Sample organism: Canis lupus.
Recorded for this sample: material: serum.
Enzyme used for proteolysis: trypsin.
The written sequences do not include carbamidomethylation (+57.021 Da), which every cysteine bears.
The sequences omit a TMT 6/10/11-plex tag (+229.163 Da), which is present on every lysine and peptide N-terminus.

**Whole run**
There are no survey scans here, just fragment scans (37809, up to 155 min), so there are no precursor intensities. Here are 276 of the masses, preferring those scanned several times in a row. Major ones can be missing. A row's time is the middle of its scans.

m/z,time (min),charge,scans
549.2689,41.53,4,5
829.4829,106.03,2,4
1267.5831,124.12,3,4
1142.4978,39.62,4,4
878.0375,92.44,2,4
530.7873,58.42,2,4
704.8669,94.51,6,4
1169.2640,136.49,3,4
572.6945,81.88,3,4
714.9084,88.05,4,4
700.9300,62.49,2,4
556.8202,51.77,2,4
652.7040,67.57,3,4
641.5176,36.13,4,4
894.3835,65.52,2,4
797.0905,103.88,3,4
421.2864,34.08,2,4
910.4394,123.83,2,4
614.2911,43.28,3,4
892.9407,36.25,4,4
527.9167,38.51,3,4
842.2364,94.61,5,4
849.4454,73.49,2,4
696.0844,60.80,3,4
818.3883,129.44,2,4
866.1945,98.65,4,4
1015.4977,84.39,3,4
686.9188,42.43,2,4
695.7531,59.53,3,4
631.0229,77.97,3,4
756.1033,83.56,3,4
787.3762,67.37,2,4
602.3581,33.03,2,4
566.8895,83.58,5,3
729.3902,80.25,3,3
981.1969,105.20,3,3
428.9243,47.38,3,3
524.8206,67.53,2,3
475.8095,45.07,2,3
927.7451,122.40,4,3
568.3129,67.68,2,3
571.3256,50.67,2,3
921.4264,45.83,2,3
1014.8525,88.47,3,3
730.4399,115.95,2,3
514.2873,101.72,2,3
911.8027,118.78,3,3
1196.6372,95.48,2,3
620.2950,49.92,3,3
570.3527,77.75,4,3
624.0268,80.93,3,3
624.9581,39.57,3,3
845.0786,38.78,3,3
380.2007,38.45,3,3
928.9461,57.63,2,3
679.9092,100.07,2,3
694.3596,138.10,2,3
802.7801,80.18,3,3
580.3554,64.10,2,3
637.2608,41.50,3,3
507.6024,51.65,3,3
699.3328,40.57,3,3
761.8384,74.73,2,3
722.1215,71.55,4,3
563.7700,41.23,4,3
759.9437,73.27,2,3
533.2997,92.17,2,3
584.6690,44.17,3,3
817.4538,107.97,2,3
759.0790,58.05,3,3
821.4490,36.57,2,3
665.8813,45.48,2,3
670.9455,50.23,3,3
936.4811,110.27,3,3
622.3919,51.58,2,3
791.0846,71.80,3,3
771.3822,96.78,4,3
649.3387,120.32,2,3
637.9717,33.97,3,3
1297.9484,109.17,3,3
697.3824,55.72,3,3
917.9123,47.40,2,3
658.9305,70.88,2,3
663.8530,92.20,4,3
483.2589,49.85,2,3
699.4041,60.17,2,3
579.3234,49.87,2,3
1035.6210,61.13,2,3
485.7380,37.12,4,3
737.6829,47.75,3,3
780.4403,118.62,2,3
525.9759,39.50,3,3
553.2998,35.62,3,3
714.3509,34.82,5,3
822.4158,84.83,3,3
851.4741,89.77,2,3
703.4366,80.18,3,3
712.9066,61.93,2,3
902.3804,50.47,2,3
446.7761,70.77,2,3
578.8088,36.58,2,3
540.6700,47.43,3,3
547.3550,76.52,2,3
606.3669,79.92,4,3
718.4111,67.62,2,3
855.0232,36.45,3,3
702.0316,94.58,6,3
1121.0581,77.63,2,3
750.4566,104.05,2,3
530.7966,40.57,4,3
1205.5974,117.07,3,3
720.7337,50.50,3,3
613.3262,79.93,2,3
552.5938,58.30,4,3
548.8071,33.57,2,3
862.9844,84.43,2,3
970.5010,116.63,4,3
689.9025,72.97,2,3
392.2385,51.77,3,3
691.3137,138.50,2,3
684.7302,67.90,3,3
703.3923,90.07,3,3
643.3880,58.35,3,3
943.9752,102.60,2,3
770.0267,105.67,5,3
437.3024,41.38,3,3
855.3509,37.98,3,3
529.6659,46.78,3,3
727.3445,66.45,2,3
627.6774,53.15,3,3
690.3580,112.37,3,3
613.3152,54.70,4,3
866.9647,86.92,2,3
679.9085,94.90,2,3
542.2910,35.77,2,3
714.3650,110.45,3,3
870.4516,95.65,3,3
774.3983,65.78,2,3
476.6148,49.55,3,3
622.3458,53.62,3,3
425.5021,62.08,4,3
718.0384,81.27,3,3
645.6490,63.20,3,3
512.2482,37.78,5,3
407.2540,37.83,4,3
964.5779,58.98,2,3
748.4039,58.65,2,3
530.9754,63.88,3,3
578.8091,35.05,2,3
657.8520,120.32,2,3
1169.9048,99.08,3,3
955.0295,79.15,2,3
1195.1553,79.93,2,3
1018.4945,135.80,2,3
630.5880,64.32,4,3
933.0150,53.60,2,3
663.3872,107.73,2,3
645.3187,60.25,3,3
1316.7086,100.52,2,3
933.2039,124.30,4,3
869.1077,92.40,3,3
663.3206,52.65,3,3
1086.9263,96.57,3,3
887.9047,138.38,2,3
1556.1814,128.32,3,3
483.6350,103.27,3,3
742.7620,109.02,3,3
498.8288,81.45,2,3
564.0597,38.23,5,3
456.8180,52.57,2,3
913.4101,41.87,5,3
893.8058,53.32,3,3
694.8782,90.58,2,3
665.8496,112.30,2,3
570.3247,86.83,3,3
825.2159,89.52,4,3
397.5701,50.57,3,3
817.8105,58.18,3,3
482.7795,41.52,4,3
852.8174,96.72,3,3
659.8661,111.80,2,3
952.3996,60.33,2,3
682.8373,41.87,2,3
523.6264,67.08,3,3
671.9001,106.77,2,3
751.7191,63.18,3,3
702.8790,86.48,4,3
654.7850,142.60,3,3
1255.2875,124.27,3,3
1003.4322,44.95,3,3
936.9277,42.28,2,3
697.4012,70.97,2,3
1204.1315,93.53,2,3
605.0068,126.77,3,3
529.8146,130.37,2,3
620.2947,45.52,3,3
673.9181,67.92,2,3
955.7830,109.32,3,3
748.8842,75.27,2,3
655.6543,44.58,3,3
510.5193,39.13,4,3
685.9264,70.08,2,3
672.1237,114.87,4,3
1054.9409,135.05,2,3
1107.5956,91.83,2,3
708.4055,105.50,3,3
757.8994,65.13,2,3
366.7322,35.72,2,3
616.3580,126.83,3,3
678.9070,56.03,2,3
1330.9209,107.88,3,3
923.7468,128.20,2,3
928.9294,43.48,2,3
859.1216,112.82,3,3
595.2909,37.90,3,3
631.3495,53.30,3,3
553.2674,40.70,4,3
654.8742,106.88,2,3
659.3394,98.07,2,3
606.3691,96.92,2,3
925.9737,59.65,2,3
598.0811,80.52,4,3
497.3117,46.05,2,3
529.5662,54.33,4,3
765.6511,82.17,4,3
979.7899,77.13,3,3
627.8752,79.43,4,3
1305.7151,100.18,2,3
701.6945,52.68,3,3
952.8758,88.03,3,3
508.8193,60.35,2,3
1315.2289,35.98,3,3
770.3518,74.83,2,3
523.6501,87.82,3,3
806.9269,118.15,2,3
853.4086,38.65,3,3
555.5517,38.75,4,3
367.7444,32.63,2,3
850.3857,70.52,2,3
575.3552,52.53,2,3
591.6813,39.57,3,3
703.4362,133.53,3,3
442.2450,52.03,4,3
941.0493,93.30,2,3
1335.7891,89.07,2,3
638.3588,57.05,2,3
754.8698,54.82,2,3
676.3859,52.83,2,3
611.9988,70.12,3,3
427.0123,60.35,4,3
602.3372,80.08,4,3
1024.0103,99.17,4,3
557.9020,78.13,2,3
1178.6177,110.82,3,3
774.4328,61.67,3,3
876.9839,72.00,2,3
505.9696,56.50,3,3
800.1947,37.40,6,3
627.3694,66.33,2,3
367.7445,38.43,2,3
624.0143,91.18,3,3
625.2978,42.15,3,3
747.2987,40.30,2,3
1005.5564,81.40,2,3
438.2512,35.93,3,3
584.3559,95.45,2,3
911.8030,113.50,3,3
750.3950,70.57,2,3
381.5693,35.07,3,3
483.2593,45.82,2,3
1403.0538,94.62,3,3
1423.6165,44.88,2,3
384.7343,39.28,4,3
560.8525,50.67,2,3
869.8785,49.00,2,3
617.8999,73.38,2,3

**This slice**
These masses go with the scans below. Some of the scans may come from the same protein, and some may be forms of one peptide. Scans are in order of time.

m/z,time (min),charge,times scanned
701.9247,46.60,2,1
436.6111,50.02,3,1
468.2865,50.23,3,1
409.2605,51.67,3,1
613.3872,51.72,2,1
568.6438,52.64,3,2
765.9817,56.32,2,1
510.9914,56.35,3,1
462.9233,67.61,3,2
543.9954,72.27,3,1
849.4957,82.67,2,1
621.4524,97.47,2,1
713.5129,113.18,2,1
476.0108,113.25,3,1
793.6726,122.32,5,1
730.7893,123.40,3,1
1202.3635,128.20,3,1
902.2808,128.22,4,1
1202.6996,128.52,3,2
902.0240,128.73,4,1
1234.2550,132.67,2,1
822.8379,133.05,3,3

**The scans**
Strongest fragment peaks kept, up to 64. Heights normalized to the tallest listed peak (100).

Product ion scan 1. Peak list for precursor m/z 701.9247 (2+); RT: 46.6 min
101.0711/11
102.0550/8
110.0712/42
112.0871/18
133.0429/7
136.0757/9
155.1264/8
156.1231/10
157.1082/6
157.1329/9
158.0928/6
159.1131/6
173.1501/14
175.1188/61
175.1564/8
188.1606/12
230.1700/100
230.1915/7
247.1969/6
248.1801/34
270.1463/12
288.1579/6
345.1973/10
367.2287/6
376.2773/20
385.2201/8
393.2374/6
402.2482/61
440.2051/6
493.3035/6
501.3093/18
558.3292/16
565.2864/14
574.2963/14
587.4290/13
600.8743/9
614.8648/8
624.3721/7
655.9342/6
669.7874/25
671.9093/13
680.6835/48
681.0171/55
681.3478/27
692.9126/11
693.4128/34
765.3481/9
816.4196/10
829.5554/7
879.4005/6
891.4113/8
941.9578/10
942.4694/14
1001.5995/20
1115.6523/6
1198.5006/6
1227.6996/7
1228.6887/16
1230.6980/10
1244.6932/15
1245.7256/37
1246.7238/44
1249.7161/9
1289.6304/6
Possible peptides: {"KLEGDNLR": "fairly high"}
Protein: Complement C3 (C3, A0A8C0NYP3)
Annotation:
175.1188 → y1
402.2482 → y3
574.2963 → y5
816.4196 → y7
587.4290 → b1
829.5554 → b3
1001.5995 → b5
501.3093 → b5²⁺
1115.6523 → b6
558.3292 → b6²⁺
614.8648 → b7²⁺
157.1082 → y1-H2O
158.0928 → y1-NH3
385.2201 → y3-NH3
692.9126 → p-H2O²⁺
693.4128 → p-NH3²⁺
102.0550 → imm E
112.0871 → imm R-NH3
230.1700 → whole tag

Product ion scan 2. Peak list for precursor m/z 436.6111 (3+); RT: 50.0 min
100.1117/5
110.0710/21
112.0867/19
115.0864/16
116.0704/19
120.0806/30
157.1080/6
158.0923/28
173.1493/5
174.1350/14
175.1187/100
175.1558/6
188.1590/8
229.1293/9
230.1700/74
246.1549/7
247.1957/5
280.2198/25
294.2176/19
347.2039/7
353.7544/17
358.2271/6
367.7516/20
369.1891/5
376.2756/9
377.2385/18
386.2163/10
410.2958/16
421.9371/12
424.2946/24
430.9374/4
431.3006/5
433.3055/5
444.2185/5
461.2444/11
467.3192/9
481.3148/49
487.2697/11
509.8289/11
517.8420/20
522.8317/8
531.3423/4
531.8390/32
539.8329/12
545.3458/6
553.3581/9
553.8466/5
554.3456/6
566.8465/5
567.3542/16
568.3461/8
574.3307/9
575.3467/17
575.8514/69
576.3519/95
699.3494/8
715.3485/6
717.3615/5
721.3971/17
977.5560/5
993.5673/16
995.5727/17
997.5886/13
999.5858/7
Possible peptides: {"KFLNTAR": "high"}
Protein: Complement C3 (C3, A0A8C0NYP3)
Annotation:
175.1187 → y1
246.1549 → y2
347.2039 → y3
461.2444 → y4
574.3307 → y5
721.3971 → y6
294.2176 → b1²⁺
367.7516 → b2²⁺
424.2946 → b3²⁺
481.3148 → b4²⁺
531.8390 → b5²⁺
567.3542 → b6²⁺
157.1080 → y1-H2O
158.0923 → y1-NH3
229.1293 → y2-NH3
444.2185 → y4-NH3
522.8317 → b5-H2O²⁺
430.9374 → p-NH3³⁺
112.0867 → imm R-NH3
120.0806 → imm F
230.1700 → whole tag

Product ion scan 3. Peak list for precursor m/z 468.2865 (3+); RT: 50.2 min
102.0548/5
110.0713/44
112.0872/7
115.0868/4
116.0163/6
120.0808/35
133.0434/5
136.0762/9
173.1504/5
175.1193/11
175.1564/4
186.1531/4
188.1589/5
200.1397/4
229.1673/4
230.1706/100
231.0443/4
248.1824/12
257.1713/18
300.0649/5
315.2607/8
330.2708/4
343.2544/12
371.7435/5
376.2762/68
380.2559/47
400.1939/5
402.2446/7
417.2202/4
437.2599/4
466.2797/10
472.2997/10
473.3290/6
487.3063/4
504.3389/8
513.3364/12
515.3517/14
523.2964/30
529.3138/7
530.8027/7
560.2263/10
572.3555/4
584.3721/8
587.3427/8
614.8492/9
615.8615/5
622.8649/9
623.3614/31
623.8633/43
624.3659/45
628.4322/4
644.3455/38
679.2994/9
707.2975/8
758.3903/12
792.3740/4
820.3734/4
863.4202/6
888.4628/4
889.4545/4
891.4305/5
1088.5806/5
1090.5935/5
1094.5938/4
Possible peptides: {"LEGDNLRK": "high"}
Protein: Complement C3 (C3, A0A8C0NYP3)
Annotation:
376.2762 → y1
380.2559 → y4²⁺
466.2797 → y6²⁺
530.8027 → y7²⁺
343.2544 → b1
472.2997 → b2
529.3138 → b3
644.3455 → b4
758.3903 → b5
515.3517 → y2-NH3
628.4322 → y3-NH3
371.7435 → y4-NH3²⁺
315.2607 → a1
102.0548 → imm E
112.0872 → imm R-NH3
230.1706 → whole tag

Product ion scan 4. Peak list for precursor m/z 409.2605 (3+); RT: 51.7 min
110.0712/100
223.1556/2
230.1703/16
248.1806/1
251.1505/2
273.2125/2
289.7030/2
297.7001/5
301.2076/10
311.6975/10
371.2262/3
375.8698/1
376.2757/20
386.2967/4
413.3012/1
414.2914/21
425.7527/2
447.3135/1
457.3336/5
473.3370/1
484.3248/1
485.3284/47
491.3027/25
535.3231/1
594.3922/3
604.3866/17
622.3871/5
Possible peptides: {"ALAHLDK": "high"}
Protein: Complement C3 (C3, A0A8C0NYP3)
Annotation:
376.2757 → y1
491.3027 → y2
604.3866 → y3
371.2262 → y4²⁺
301.2076 → b1
414.2914 → b2
485.3284 → b3
622.3871 → b4
311.6975 → b4²⁺
425.7527 → b6²⁺
273.2125 → a1
386.2967 → a2
457.3336 → a3
594.3922 → a4
223.1556 → internal HL-CO
251.1505 → internal HL
110.0712 → imm H
230.1703 → whole tag

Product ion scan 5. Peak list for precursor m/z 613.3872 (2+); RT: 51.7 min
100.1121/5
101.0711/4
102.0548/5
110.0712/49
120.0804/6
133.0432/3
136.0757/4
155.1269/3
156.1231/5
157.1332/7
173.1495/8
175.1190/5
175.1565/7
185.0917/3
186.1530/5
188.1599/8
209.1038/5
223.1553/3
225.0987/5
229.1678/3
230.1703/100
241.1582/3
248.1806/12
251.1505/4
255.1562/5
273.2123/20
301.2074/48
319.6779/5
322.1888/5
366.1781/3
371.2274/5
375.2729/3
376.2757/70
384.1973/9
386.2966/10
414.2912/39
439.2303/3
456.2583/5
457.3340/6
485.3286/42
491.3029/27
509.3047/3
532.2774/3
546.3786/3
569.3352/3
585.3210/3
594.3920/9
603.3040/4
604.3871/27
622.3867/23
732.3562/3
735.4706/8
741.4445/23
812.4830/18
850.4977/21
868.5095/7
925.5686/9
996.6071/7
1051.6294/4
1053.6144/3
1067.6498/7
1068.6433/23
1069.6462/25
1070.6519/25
Same neutral mass as scan 4, at another charge and at about the same time. Recurring here: that scan's b1, b2, b3, b4, y1, y2, y3 and y4²⁺.
Possible peptides: {"ALAHLDK": "high"}
Protein: Complement C3 (C3, A0A8C0NYP3)
Annotation:
376.2757 → y1
491.3029 → y2
604.3871 → y3
741.4445 → y4
371.2274 → y4²⁺
812.4830 → y5
925.5686 → y6
301.2074 → b1
414.2912 → b2
485.3286 → b3
622.3867 → b4
735.4706 → b5
850.4977 → b6
273.2123 → a1
386.2966 → a2
457.3340 → a3
594.3920 → a4
209.1038 → internal AH
223.1553 → internal HL-CO
251.1505 → internal HL
322.1888 → internal LAH
366.1781 → internal HLD
110.0712 → imm H
230.1703 → whole tag

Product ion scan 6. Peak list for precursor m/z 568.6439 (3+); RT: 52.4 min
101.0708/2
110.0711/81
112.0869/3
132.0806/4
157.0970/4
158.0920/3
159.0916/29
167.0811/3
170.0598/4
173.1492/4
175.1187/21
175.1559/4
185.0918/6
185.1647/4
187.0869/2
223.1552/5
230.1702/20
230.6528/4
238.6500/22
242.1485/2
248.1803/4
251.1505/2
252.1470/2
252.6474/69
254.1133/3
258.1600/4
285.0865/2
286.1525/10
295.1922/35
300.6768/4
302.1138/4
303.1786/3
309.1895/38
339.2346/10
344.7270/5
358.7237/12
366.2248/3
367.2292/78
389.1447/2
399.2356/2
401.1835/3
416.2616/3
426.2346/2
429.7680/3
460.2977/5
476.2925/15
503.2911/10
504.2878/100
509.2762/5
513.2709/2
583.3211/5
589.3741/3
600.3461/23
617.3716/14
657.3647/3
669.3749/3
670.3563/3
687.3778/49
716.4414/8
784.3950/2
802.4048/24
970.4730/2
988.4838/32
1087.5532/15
Possible peptides: {"HHIVWDSPSLQR": "high"}
Protein: Complement C3 (C3, A0A8C0NYP3)
Annotation:
175.1187 → y1
303.1786 → y2
416.2616 → y3
503.2911 → y4
252.1470 → y4²⁺
600.3461 → y5
300.6768 → y5²⁺
687.3778 → y6
802.4048 → y7
988.4838 → y8
1087.5532 → y9
367.2292 → b1
504.2878 → b2
252.6474 → b2²⁺
617.3716 → b3
309.1895 → b3²⁺
716.4414 → b4
358.7237 → b4²⁺
509.2762 → b6²⁺
158.0920 → y1-NH3
286.1525 → y2-NH3
399.2356 → y3-NH3
583.3211 → y5-NH3
670.3563 → y6-NH3
784.3950 → y7-H2O
970.4730 → y8-H2O
339.2346 → a1
476.2925 → a2
589.3741 → a3
157.0970 → internal SP-CO
167.0811 → internal SP-H2O
185.0918 → internal SP
223.1552 → internal HI-CO
242.1485 → internal LQ
251.1505 → internal HI
302.1138 → internal WD
389.1447 → internal WDS
401.1835 → internal VWD
426.2346 → internal PSLQ
101.0708 → imm Q
110.0711 → imm H
112.0869 → imm R-NH3
159.0916 → imm W
230.1702 → whole tag

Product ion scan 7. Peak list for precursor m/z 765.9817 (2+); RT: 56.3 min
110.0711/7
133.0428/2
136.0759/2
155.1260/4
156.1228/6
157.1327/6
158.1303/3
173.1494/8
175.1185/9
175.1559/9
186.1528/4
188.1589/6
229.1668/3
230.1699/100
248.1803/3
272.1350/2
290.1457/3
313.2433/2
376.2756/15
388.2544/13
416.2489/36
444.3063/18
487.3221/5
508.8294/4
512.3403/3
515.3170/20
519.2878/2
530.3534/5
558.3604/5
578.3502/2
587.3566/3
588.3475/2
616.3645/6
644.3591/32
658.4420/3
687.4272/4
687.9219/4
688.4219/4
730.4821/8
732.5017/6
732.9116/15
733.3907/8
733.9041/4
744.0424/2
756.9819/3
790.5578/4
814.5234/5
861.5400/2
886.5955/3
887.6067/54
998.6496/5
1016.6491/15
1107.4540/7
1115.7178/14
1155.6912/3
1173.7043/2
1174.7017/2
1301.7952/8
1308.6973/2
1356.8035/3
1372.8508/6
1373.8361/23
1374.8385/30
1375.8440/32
Possible peptides: {"WVEPGKK": "high"}
Protein: Complement C3 (C3, A0A8C0NYP3)
Annotation:
376.2756 → y1
790.5578 → y3
887.6067 → y4
444.3063 → y4²⁺
1016.6491 → y5
508.8294 → y5²⁺
1115.7178 → y6
558.3604 → y6²⁺
416.2489 → b1
515.3170 → b2
644.3591 → b3
1155.6912 → b6
578.3502 → b6²⁺
388.2544 → a1
487.3221 → a2
616.3645 → a3
756.9819 → p-H2O²⁺
512.3403 → internal PGK
230.1699 → whole tag

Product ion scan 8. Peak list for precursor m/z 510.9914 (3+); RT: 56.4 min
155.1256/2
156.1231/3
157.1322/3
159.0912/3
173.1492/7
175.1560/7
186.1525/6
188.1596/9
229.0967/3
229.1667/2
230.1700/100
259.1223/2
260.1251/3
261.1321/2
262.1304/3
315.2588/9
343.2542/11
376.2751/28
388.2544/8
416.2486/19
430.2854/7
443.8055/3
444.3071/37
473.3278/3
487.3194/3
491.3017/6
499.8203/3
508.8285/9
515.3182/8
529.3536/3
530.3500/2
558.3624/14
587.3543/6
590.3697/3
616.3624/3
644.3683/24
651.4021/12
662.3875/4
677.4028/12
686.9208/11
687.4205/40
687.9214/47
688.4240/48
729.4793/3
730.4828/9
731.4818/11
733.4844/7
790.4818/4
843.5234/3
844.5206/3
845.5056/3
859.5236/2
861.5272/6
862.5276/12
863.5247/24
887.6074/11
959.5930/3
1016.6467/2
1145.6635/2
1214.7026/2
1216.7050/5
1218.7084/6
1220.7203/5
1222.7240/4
Same neutral mass as scan 7, in a different charge state and at about the same time. Recurring here: that scan's b1, b2, y1, y4, y4²⁺, y5, y5²⁺ and y6²⁺.
Possible peptides: {"WVEPGKK": "high"}
Protein: Complement C3 (C3, A0A8C0NYP3)
Annotation:
376.2751 → y1
887.6074 → y4
444.3071 → y4²⁺
1016.6467 → y5
508.8285 → y5²⁺
558.3624 → y6²⁺
416.2486 → b1
515.3182 → b2
499.8203 → y5-H2O²⁺
388.2544 → a1
487.3194 → a2
616.3624 → a3
159.0912 → imm W
230.1700 → whole tag

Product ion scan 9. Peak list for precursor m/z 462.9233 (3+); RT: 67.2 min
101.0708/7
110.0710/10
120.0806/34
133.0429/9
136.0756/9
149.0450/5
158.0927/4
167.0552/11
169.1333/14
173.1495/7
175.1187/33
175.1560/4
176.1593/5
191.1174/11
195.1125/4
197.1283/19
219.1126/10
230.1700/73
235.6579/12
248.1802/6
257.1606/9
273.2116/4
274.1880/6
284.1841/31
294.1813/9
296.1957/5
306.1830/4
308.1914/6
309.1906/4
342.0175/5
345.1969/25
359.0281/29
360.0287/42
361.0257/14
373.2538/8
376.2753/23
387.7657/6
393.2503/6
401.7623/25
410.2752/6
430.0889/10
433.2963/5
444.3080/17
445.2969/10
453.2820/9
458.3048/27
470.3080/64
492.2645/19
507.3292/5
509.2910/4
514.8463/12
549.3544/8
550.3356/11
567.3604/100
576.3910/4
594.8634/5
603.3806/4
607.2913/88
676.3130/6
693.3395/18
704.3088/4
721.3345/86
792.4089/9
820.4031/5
Possible peptides: {"DFDNVPPVVR": "high"}
Protein: Complement C3 (C3, A0A8C0NYP3)
Annotation:
175.1187 → y1
274.1880 → y2
373.2538 → y3
470.3080 → y4
235.6579 → y4²⁺
567.3604 → y5
284.1841 → y5²⁺
345.1969 → b1
492.2645 → b2
607.2913 → b3
721.3345 → b4
820.4031 → b5
158.0927 → y1-NH3
257.1606 → y2-NH3
453.2820 → y4-NH3
550.3356 → y5-NH3
704.3088 → b4-NH3
693.3395 → a4
792.4089 → a5
169.1333 → internal VP-CO
195.1125 → internal PP
197.1283 → internal VP
294.1813 → internal VPP
296.1957 → internal PVV
393.2503 → internal VPPV
120.0806 → imm F
230.1700 → whole tag

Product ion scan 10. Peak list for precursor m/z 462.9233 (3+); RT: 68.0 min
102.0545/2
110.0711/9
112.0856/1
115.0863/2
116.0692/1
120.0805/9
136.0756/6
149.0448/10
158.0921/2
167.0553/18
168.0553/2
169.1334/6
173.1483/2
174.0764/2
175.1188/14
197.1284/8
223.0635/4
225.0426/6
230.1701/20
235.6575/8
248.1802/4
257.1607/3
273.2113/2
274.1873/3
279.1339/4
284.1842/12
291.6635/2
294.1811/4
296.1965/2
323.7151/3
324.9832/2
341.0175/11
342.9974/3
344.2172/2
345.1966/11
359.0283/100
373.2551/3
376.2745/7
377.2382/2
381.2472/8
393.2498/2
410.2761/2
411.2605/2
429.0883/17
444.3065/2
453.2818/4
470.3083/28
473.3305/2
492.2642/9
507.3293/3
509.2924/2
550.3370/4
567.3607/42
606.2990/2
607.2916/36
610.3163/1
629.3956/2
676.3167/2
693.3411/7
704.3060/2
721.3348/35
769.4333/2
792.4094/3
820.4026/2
The same precursor as scan 9. The peaks in common include that scan's b5, y1, y2, y3, y4, y4²⁺, y5 and y5²⁺.
Possible peptides: {"DFDNVPPVVR": "high"}
Protein: Complement C3 (C3, A0A8C0NYP3)
Annotation:
175.1188 → y1
274.1873 → y2
373.2551 → y3
470.3083 → y4
235.6575 → y4²⁺
567.3607 → y5
284.1842 → y5²⁺
345.1966 → b1
492.2642 → b2
607.2916 → b3
721.3348 → b4
820.4026 → b5
158.0921 → y1-NH3
257.1607 → y2-NH3
453.2818 → y4-NH3
550.3370 → y5-NH3
704.3060 → b4-NH3
693.3411 → a4
792.4094 → a5
169.1334 → internal VP-CO
197.1284 → internal VP
294.1811 → internal VPP
296.1965 → internal PVV
393.2498 → internal VPPV
112.0856 → imm R-NH3
120.0805 → imm F
230.1701 → whole tag

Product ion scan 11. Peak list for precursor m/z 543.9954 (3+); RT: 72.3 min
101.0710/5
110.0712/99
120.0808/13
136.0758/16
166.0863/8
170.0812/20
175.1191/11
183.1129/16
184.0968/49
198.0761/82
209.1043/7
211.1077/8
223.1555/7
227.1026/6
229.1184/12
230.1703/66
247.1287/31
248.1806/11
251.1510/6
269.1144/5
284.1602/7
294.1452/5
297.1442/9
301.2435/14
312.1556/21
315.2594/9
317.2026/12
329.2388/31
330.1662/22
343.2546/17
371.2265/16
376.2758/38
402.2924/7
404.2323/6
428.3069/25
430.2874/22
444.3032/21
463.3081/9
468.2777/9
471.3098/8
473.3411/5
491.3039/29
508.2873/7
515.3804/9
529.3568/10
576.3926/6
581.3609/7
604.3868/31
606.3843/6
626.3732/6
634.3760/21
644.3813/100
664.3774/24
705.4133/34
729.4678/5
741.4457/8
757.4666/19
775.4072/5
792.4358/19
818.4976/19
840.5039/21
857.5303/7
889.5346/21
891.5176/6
Against scan 5, this peptide measures about 404.20 Da heavier. Shared peaks include scan 5's y1, y2, y3, y4 and y4²⁺. Shifted by that mass: that scan's b1 to 705.4133 (b5 here), b2 to 818.4976 (b6 here), b3 to 889.5346 (b7 here).
Possible peptides: {"IAGYALAHLDK": "high"}
Protein: Complement C3 (C3, A0A8C0NYP3)
Annotation:
376.2758 → y1
491.3039 → y2
604.3868 → y3
741.4457 → y4
371.2265 → y4²⁺
343.2546 → b1
471.3098 → b3
634.3760 → b4
705.4133 → b5
818.4976 → b6
889.5346 → b7
315.2594 → a1
606.3843 → a4
110.0712 → imm H
136.0758 → imm Y
230.1703 → whole tag

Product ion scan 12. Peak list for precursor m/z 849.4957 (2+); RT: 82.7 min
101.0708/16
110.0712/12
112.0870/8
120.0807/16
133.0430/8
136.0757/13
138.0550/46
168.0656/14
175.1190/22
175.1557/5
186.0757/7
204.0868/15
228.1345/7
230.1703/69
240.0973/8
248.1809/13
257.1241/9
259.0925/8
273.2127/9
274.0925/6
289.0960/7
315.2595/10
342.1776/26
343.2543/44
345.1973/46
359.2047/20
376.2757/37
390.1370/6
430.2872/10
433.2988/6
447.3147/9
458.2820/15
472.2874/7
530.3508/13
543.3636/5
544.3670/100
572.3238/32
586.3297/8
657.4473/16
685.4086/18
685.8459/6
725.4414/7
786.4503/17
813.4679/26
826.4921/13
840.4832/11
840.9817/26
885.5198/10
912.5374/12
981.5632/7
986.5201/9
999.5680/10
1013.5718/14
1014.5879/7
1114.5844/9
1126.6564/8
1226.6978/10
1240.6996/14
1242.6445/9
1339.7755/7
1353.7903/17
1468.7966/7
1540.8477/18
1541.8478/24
Possible peptides: {"DLNLQVSINLPSR": "fairly high"}
Protein: Complement C3 (C3, A0A8C0NYP3)
Annotation:
175.1190 → y1
359.2047 → y3
472.2874 → y4
586.3297 → y5
786.4503 → y7
885.5198 → y8
1013.5718 → y9
1126.6564 → y10
1240.6996 → y11
1353.7903 → y12
345.1973 → b1
458.2820 → b2
572.3238 → b3
685.4086 → b4
813.4679 → b5
912.5374 → b6
999.5680 → b7
1226.6978 → b9
1339.7755 → b10
342.1776 → y3-NH3
981.5632 → b7-H2O
430.2872 → a2
840.4832 → p-H2O²⁺
840.9817 → p-NH3²⁺
101.0708 → imm Q
112.0870 → imm R-NH3
230.1703 → whole tag

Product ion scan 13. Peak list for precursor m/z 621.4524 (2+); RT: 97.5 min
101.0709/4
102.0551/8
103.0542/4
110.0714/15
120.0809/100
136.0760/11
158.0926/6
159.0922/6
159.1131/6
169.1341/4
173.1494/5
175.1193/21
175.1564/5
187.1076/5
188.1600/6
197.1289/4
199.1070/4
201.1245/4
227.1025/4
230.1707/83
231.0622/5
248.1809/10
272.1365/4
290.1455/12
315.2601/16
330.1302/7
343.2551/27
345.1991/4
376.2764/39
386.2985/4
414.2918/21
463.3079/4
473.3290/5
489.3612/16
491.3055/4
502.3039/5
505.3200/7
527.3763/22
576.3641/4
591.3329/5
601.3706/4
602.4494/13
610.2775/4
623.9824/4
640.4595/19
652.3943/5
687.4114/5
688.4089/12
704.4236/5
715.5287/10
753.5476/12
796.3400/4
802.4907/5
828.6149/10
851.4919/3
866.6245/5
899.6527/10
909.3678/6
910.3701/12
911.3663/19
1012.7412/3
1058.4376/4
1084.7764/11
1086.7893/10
Possible peptides: {"LALLLLK": "high"}
Protein: Complement C3 (C3, A0A8C0NYP3)
Annotation:
376.2764 → y1
489.3612 → y2
602.4494 → y3
715.5287 → y4
828.6149 → y5
899.6527 → y6
343.2551 → b1
414.2918 → b2
527.3763 → b3
640.4595 → b4
753.5476 → b5
866.6245 → b6
315.2601 → a1
386.2985 → a2
230.1707 → whole tag

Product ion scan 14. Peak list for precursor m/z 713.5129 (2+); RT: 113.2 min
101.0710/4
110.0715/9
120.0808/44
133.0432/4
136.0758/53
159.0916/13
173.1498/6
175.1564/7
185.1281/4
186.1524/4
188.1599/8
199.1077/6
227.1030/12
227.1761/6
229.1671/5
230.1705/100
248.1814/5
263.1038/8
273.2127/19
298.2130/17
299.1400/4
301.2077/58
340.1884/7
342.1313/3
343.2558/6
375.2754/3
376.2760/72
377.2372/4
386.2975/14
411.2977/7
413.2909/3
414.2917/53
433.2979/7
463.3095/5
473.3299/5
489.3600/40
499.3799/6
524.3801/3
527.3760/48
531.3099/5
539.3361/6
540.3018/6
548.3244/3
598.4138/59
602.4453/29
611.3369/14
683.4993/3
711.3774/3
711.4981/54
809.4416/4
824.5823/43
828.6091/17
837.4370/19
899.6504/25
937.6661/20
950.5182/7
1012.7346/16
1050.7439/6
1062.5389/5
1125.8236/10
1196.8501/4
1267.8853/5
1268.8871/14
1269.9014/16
Against scan 13, this peptide measures about 184.12 Da heavier. Recurring here: that scan's y1, y2, y3, y5 and y6. Moved by the same mass: scan 13's b1 to 527.3760 (b3 here), b2 to 598.4138 (b4 here), b3 to 711.4981 (b5 here), b4 to 824.5823 (b6 here), b5 to 937.6661 (b7 here).
Possible peptides: {"ALLALLLLK": "high"}
Protein: Complement C3 (C3, A0A8C0NYP3)
Annotation:
376.2760 → y1
489.3600 → y2
602.4453 → y3
828.6091 → y5
899.6504 → y6
1012.7346 → y7
1125.8236 → y8
301.2077 → b1
414.2917 → b2
527.3760 → b3
598.4138 → b4
711.4981 → b5
824.5823 → b6
937.6661 → b7
1050.7439 → b8
273.2127 → a1
386.2975 → a2
499.3799 → a3
683.4993 → a5
185.1281 → internal LA
227.1761 → internal LL
298.2130 → internal LLA
411.2977 → internal LLAL
230.1705 → whole tag

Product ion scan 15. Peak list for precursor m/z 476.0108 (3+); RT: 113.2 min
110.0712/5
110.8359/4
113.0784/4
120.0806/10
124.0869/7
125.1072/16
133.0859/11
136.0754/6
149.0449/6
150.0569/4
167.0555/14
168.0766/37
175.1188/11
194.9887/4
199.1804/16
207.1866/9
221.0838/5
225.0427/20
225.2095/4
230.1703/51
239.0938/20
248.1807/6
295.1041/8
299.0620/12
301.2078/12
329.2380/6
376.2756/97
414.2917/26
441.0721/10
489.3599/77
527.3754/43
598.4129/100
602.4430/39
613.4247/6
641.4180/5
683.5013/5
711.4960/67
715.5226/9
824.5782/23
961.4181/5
The same neutral mass as scan 14, at another charge and at about the same time. Recurring here: scan 14's b2, b3, b4, b5, b6, y1, y2 and y3.
Possible peptides: {"ALLALLLLK": "high"}
Protein: Complement C3 (C3, A0A8C0NYP3)
Annotation:
376.2756 → y1
489.3599 → y2
602.4430 → y3
715.5226 → y4
301.2078 → b1
414.2917 → b2
527.3754 → b3
598.4129 → b4
711.4960 → b5
824.5782 → b6
683.5013 → a5
230.1703 → whole tag

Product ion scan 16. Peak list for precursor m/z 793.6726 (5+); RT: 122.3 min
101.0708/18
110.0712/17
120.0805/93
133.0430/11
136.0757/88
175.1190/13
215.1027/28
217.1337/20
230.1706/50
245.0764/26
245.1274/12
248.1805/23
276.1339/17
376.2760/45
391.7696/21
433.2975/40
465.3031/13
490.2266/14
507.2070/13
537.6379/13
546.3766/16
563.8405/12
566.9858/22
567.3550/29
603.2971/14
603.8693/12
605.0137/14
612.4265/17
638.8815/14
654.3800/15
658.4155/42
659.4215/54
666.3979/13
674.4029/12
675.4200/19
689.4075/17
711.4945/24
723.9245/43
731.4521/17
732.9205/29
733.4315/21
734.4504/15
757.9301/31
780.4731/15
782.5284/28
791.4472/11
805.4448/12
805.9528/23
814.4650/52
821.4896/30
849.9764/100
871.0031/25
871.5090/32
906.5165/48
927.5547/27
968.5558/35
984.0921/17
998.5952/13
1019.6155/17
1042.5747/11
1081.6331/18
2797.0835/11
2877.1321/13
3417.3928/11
Possible peptides: {"KLYNVEATSYALLALLLLKDFDNVPPVVR selected as M+2": "high"}
Protein: Complement C3 (C3, A0A8C0NYP3)
Annotation:
175.1190 → y1
567.3550 → y5
780.4731 → y7
1042.5747 → y9
757.9301 → y11²⁺
871.0031 → y13²⁺
927.5547 → y14²⁺
984.0921 → y15²⁺
1019.6155 → y16²⁺
638.8815 → b7²⁺
689.4075 → b8²⁺
732.9205 → b9²⁺
814.4650 → b10²⁺
849.9764 → b11²⁺
906.5165 → b12²⁺
998.5952 → b14²⁺
723.9245 → b9-H2O²⁺
805.4448 → b10-H2O²⁺
805.9528 → b10-NH3²⁺
120.0805 → imm F
136.0757 → imm Y
230.1706 → whole tag
871.5090 → y13²⁺ 13C

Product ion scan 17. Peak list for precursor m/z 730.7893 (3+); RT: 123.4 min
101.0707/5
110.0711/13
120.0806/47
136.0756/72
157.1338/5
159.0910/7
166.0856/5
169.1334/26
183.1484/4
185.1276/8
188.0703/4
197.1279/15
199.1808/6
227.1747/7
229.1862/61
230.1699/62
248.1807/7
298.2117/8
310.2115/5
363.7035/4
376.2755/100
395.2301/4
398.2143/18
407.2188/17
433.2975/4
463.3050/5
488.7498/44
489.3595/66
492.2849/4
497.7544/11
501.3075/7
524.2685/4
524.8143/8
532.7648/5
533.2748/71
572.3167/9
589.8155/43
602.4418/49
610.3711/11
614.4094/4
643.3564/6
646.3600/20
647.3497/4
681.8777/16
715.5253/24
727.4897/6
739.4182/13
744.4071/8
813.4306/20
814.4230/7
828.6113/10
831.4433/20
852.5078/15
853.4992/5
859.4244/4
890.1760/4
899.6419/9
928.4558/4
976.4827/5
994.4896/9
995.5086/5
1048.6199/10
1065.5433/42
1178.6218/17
Relative to scan 14, this peptide measures about 764.33 Da heavier. Shared peaks include scan 14's y1, y2, y3, y5 and y6. Shifted by that mass: scan 14's b1 to 1065.5433 (b8 here), b2 to 1178.6218 (b9 here).
Possible peptides: {"NVEATSYALLALLLLK": "high"}
Protein: Complement C3 (C3, A0A8C0NYP3)
Annotation:
376.2755 → y1
489.3595 → y2
602.4418 → y3
715.5253 → y4
828.6113 → y5
899.6419 → y6
572.3167 → b3
643.3564 → b4
744.4071 → b5
831.4433 → b6
994.4896 → b7
1065.5433 → b8
1178.6218 → b9
813.4306 → b6-H2O
814.4230 → b6-NH3
976.4827 → b7-H2O
157.1338 → internal AL-CO
185.1276 → internal AL
199.1808 → internal LL-CO
227.1747 → internal LL
298.2117 → internal ALL
136.0756 → imm Y
230.1699 → whole tag

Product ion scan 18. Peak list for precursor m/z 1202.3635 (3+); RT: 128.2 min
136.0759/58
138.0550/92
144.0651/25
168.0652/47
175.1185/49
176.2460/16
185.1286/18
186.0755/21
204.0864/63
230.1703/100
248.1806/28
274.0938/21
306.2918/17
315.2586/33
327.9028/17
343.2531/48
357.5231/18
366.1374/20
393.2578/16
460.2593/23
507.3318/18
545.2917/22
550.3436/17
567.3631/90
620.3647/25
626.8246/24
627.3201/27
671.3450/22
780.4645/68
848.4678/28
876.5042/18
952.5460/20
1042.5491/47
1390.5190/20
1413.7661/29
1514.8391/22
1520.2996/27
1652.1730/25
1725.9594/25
Possible peptides: {"LYNVEATSYALLALLLLKDFDNVPPVVR": "fairly high"}
Protein: Complement C3 (C3, A0A8C0NYP3)
Annotation:
175.1185 → y1
567.3631 → y5
780.4645 → y7
1042.5491 → y9
1514.8391 → y11
343.2531 → b1
620.3647 → b3
848.4678 → b5
550.3436 → y5-NH3
315.2586 → a1
136.0759 → imm Y
230.1703 → whole tag

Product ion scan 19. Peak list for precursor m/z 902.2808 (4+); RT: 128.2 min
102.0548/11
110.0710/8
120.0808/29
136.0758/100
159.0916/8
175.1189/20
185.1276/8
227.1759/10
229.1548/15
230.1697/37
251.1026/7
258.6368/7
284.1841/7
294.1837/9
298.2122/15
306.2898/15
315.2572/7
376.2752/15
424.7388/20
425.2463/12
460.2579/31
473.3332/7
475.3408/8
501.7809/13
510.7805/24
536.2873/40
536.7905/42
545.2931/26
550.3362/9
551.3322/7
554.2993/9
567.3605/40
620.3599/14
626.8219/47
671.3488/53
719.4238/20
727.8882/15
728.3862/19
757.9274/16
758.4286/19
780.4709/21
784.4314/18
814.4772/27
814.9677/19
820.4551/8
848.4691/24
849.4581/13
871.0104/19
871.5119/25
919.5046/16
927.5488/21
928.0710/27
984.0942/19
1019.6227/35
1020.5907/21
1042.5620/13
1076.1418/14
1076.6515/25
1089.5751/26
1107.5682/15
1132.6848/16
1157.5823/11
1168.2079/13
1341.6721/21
Possible peptides: {"LYNVEATSYALLALLLLKDFDNVPPVVR selected as M+1": "fairly high"}
Protein: Complement C3 (C3, A0A8C0NYP3)
Annotation:
175.1189 → y1
567.3605 → y5
284.1841 → y5²⁺
780.4709 → y7
1042.5620 → y9
1157.5823 → y10
757.9274 → y11²⁺
814.4772 → y12²⁺
871.0104 → y13²⁺
927.5488 → y14²⁺
984.0942 → y15²⁺
1019.6227 → y16²⁺
1076.1418 → y17²⁺
1132.6848 → y18²⁺
1168.2079 → y19²⁺
620.3599 → b3
719.4238 → b4
848.4691 → b5
919.5046 → b6
1107.5682 → b8
1341.6721 → b10
550.3362 → y5-NH3
1089.5751 → b8-H2O
315.2572 → a1
185.1276 → internal AL
227.1759 → internal LL
251.1026 → internal SY
298.2122 → internal ALL
102.0548 → imm E
120.0808 → imm F
136.0758 → imm Y
230.1697 → whole tag
758.4286 → y11²⁺ 13C
871.5119 → y13²⁺ 13C
1076.6515 → y17²⁺ 13C

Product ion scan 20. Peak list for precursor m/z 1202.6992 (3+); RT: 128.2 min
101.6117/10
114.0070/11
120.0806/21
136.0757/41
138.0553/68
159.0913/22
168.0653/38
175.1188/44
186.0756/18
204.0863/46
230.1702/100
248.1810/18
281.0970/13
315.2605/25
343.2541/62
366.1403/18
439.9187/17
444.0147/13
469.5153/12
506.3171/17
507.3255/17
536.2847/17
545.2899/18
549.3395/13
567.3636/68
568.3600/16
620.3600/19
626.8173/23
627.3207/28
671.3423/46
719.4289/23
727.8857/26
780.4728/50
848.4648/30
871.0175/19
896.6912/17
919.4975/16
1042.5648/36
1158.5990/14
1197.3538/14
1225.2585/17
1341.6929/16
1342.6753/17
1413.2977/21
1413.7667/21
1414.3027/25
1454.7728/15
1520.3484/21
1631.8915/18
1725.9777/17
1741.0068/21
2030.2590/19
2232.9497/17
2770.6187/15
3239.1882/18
Possible peptides: {"LYNVEATSYALLALLLLKDFDNVPPVVR selected as M+1": "fairly high"}
Protein: Complement C3 (C3, A0A8C0NYP3)
Annotation:
175.1188 → y1
567.3636 → y5
780.4728 → y7
1042.5648 → y9
1741.0068 → y13
871.0175 → y13²⁺
1631.8915 → y27²⁺
343.2541 → b1
506.3171 → b2
620.3600 → b3
719.4289 → b4
848.4648 → b5
919.4975 → b6
1341.6929 → b10
1454.7728 → b11
1413.2977 → b21²⁺
315.2605 → a1
120.0806 → imm F
136.0757 → imm Y
230.1702 → whole tag
507.3255 → b2 13C

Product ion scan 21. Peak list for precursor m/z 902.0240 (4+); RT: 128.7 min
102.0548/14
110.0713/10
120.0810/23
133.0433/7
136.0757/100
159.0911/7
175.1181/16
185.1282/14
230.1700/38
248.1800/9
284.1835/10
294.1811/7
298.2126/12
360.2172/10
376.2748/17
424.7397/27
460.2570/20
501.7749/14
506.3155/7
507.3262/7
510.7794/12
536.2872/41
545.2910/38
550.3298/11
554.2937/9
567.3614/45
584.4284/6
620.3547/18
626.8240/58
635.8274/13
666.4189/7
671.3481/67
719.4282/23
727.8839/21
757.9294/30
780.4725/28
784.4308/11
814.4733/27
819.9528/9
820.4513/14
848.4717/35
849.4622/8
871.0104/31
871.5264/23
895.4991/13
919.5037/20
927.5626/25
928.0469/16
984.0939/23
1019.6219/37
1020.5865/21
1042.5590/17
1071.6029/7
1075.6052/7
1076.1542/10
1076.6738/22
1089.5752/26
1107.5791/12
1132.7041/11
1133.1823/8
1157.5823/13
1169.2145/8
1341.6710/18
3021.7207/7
Same neutral mass as scan 18, at another charge. The peaks in common include that scan's b3, b5, y1, y5, y7 and y9.
Possible peptides: {"LYNVEATSYALLALLLLKDFDNVPPVVR": "high"}
Protein: Complement C3 (C3, A0A8C0NYP3)
Annotation:
175.1181 → y1
567.3614 → y5
284.1835 → y5²⁺
666.4189 → y6
780.4725 → y7
895.4991 → y8
1042.5590 → y9
1157.5823 → y10
757.9294 → y11²⁺
814.4733 → y12²⁺
871.0104 → y13²⁺
927.5626 → y14²⁺
984.0939 → y15²⁺
1019.6219 → y16²⁺
1076.1542 → y17²⁺
1132.7041 → y18²⁺
506.3155 → b2
620.3547 → b3
719.4282 → b4
848.4717 → b5
919.5037 → b6
1107.5791 → b8
1341.6710 → b10
550.3298 → y5-NH3
1089.5752 → b8-H2O
3021.7207 → b23-NH3
185.1282 → internal AL
294.1811 → internal VPP
298.2126 → internal ALL
584.4284 → internal LLK
102.0548 → imm E
120.0810 → imm F
136.0757 → imm Y
230.1700 → whole tag

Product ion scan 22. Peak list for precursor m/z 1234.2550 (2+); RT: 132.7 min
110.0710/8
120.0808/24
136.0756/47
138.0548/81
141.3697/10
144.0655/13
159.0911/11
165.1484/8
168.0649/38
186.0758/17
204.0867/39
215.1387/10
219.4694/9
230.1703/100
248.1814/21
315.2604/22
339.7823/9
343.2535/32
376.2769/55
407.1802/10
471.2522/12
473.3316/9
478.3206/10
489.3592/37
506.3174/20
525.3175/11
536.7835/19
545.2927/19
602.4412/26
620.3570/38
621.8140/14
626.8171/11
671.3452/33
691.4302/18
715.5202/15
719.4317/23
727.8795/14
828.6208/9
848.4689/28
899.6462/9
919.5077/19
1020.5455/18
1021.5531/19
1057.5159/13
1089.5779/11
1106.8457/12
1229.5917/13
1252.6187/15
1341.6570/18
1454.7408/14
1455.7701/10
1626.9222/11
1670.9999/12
Possible peptides: {"LYNVEATSYALLALLLLK selected as M+1": "high"}
Protein: Complement C3 (C3, A0A8C0NYP3)
Annotation:
376.2769 → y1
489.3592 → y2
602.4412 → y3
715.5202 → y4
828.6208 → y5
899.6462 → y6
343.2535 → b1
506.3174 → b2
620.3570 → b3
719.4317 → b4
848.4689 → b5
919.5077 → b6
1020.5455 → b7
1089.5779 → b8-H2O
315.2604 → a1
478.3206 → a2
691.4302 → a4
136.0756 → imm Y
230.1703 → whole tag
1021.5531 → b7 13C

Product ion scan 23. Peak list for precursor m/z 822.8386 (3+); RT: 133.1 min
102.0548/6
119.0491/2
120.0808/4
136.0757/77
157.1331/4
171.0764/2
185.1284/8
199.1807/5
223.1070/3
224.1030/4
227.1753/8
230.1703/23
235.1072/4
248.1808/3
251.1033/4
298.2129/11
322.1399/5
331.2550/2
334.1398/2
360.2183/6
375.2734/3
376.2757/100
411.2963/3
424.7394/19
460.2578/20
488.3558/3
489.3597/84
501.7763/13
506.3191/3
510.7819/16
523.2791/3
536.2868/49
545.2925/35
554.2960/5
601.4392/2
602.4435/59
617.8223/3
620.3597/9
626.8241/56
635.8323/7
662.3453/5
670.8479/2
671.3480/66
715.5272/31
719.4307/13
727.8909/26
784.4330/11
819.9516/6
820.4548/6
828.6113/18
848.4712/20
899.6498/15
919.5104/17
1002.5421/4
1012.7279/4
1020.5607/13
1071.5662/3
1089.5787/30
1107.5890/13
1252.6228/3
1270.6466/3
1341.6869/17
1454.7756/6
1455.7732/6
Compared with scan 17, the neutral mass is about 276.15 Da heavier. The peaks in common include that scan's y1, y2, y3, y4, y5 and y6. Moved by the same mass: scan 17's b3 to 848.4712 (b5 here), b4 to 919.5104 (b6 here), b5 to 1020.5607 (b7 here), b6 to 1107.5890 (b8 here), b7 to 1270.6466 (b9 here).
Possible peptides: {"LYNVEATSYALLALLLLK": "high"}
Protein: Complement C3 (C3, A0A8C0NYP3)
Annotation:
376.2757 → y1
489.3597 → y2
602.4435 → y3
715.5272 → y4
828.6113 → y5
899.6498 → y6
1012.7279 → y7
506.3191 → b2
620.3597 → b3
719.4307 → b4
848.4712 → b5
919.5104 → b6
1020.5607 → b7
1107.5890 → b8
1270.6466 → b9
1341.6869 → b10
1454.7756 → b11
1002.5421 → b7-H2O
1089.5787 → b8-H2O
157.1331 → internal AL-CO
185.1284 → internal AL
199.1807 → internal LL-CO
223.1070 → internal SY-CO
227.1753 → internal LL
235.1072 → internal YA
251.1033 → internal SY
298.2129 → internal ALL
322.1399 → internal SYA
411.2963 → internal LLAL
102.0548 → imm E
136.0757 → imm Y
230.1703 → whole tag
1455.7732 → b11 13C

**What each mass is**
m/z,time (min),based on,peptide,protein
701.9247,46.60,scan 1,KLEGDNLR,Complement C3 (A0A8C0NYP3)
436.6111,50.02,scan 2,KFLNTAR,Complement C3 (A0A8C0NYP3)
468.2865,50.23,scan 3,LEGDNLRK,Complement C3 (A0A8C0NYP3)
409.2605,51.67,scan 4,ALAHLDK,Complement C3 (A0A8C0NYP3)
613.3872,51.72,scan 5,ALAHLDK,Complement C3 (A0A8C0NYP3)
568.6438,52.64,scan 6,HHIVWDSPSLQR,Complement C3 (A0A8C0NYP3)
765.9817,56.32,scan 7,WVEPGKK,Complement C3 (A0A8C0NYP3)
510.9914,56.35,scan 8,WVEPGKK,Complement C3 (A0A8C0NYP3)
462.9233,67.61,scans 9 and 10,DFDNVPPVVR,Complement C3 (A0A8C0NYP3)
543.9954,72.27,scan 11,IAGYALAHLDK,Complement C3 (A0A8C0NYP3)
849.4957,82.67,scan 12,DLNLQVSINLPSR,Complement C3 (A0A8C0NYP3)
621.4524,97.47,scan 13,LALLLLK,Complement C3 (A0A8C0NYP3)
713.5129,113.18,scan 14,ALLALLLLK,Complement C3 (A0A8C0NYP3)
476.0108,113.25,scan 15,ALLALLLLK,Complement C3 (A0A8C0NYP3)
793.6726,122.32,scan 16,KLYNVEATSYALLALLLLKDFDNVPPVVR selected as M+2,Complement C3 (A0A8C0NYP3)
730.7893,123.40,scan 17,NVEATSYALLALLLLK,Complement C3 (A0A8C0NYP3)
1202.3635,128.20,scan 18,LYNVEATSYALLALLLLKDFDNVPPVVR,Complement C3 (A0A8C0NYP3)
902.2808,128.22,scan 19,LYNVEATSYALLALLLLKDFDNVPPVVR selected as M+1,Complement C3 (A0A8C0NYP3)
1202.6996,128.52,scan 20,LYNVEATSYALLALLLLKDFDNVPPVVR selected as M+1,Complement C3 (A0A8C0NYP3)
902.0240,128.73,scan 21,LYNVEATSYALLALLLLKDFDNVPPVVR,Complement C3 (A0A8C0NYP3)
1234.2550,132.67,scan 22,LYNVEATSYALLALLLLK selected as M+1,Complement C3 (A0A8C0NYP3)
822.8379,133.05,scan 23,LYNVEATSYALLALLLLK,Complement C3 (A0A8C0NYP3)

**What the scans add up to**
- Scans 1, 2, 3, 4, 5, 6, 7, 8, 9, 10, 11, 12, 13, 14, 15, 16, 17, 18, 19, 20, 21, 22 and 23: 15 peptides of Complement C3 (C3, A0A8C0NYP3). These scans cover residues 1241-1265, 1270-1304, 1341-1353 and 1359-1370 of its 1713 residues.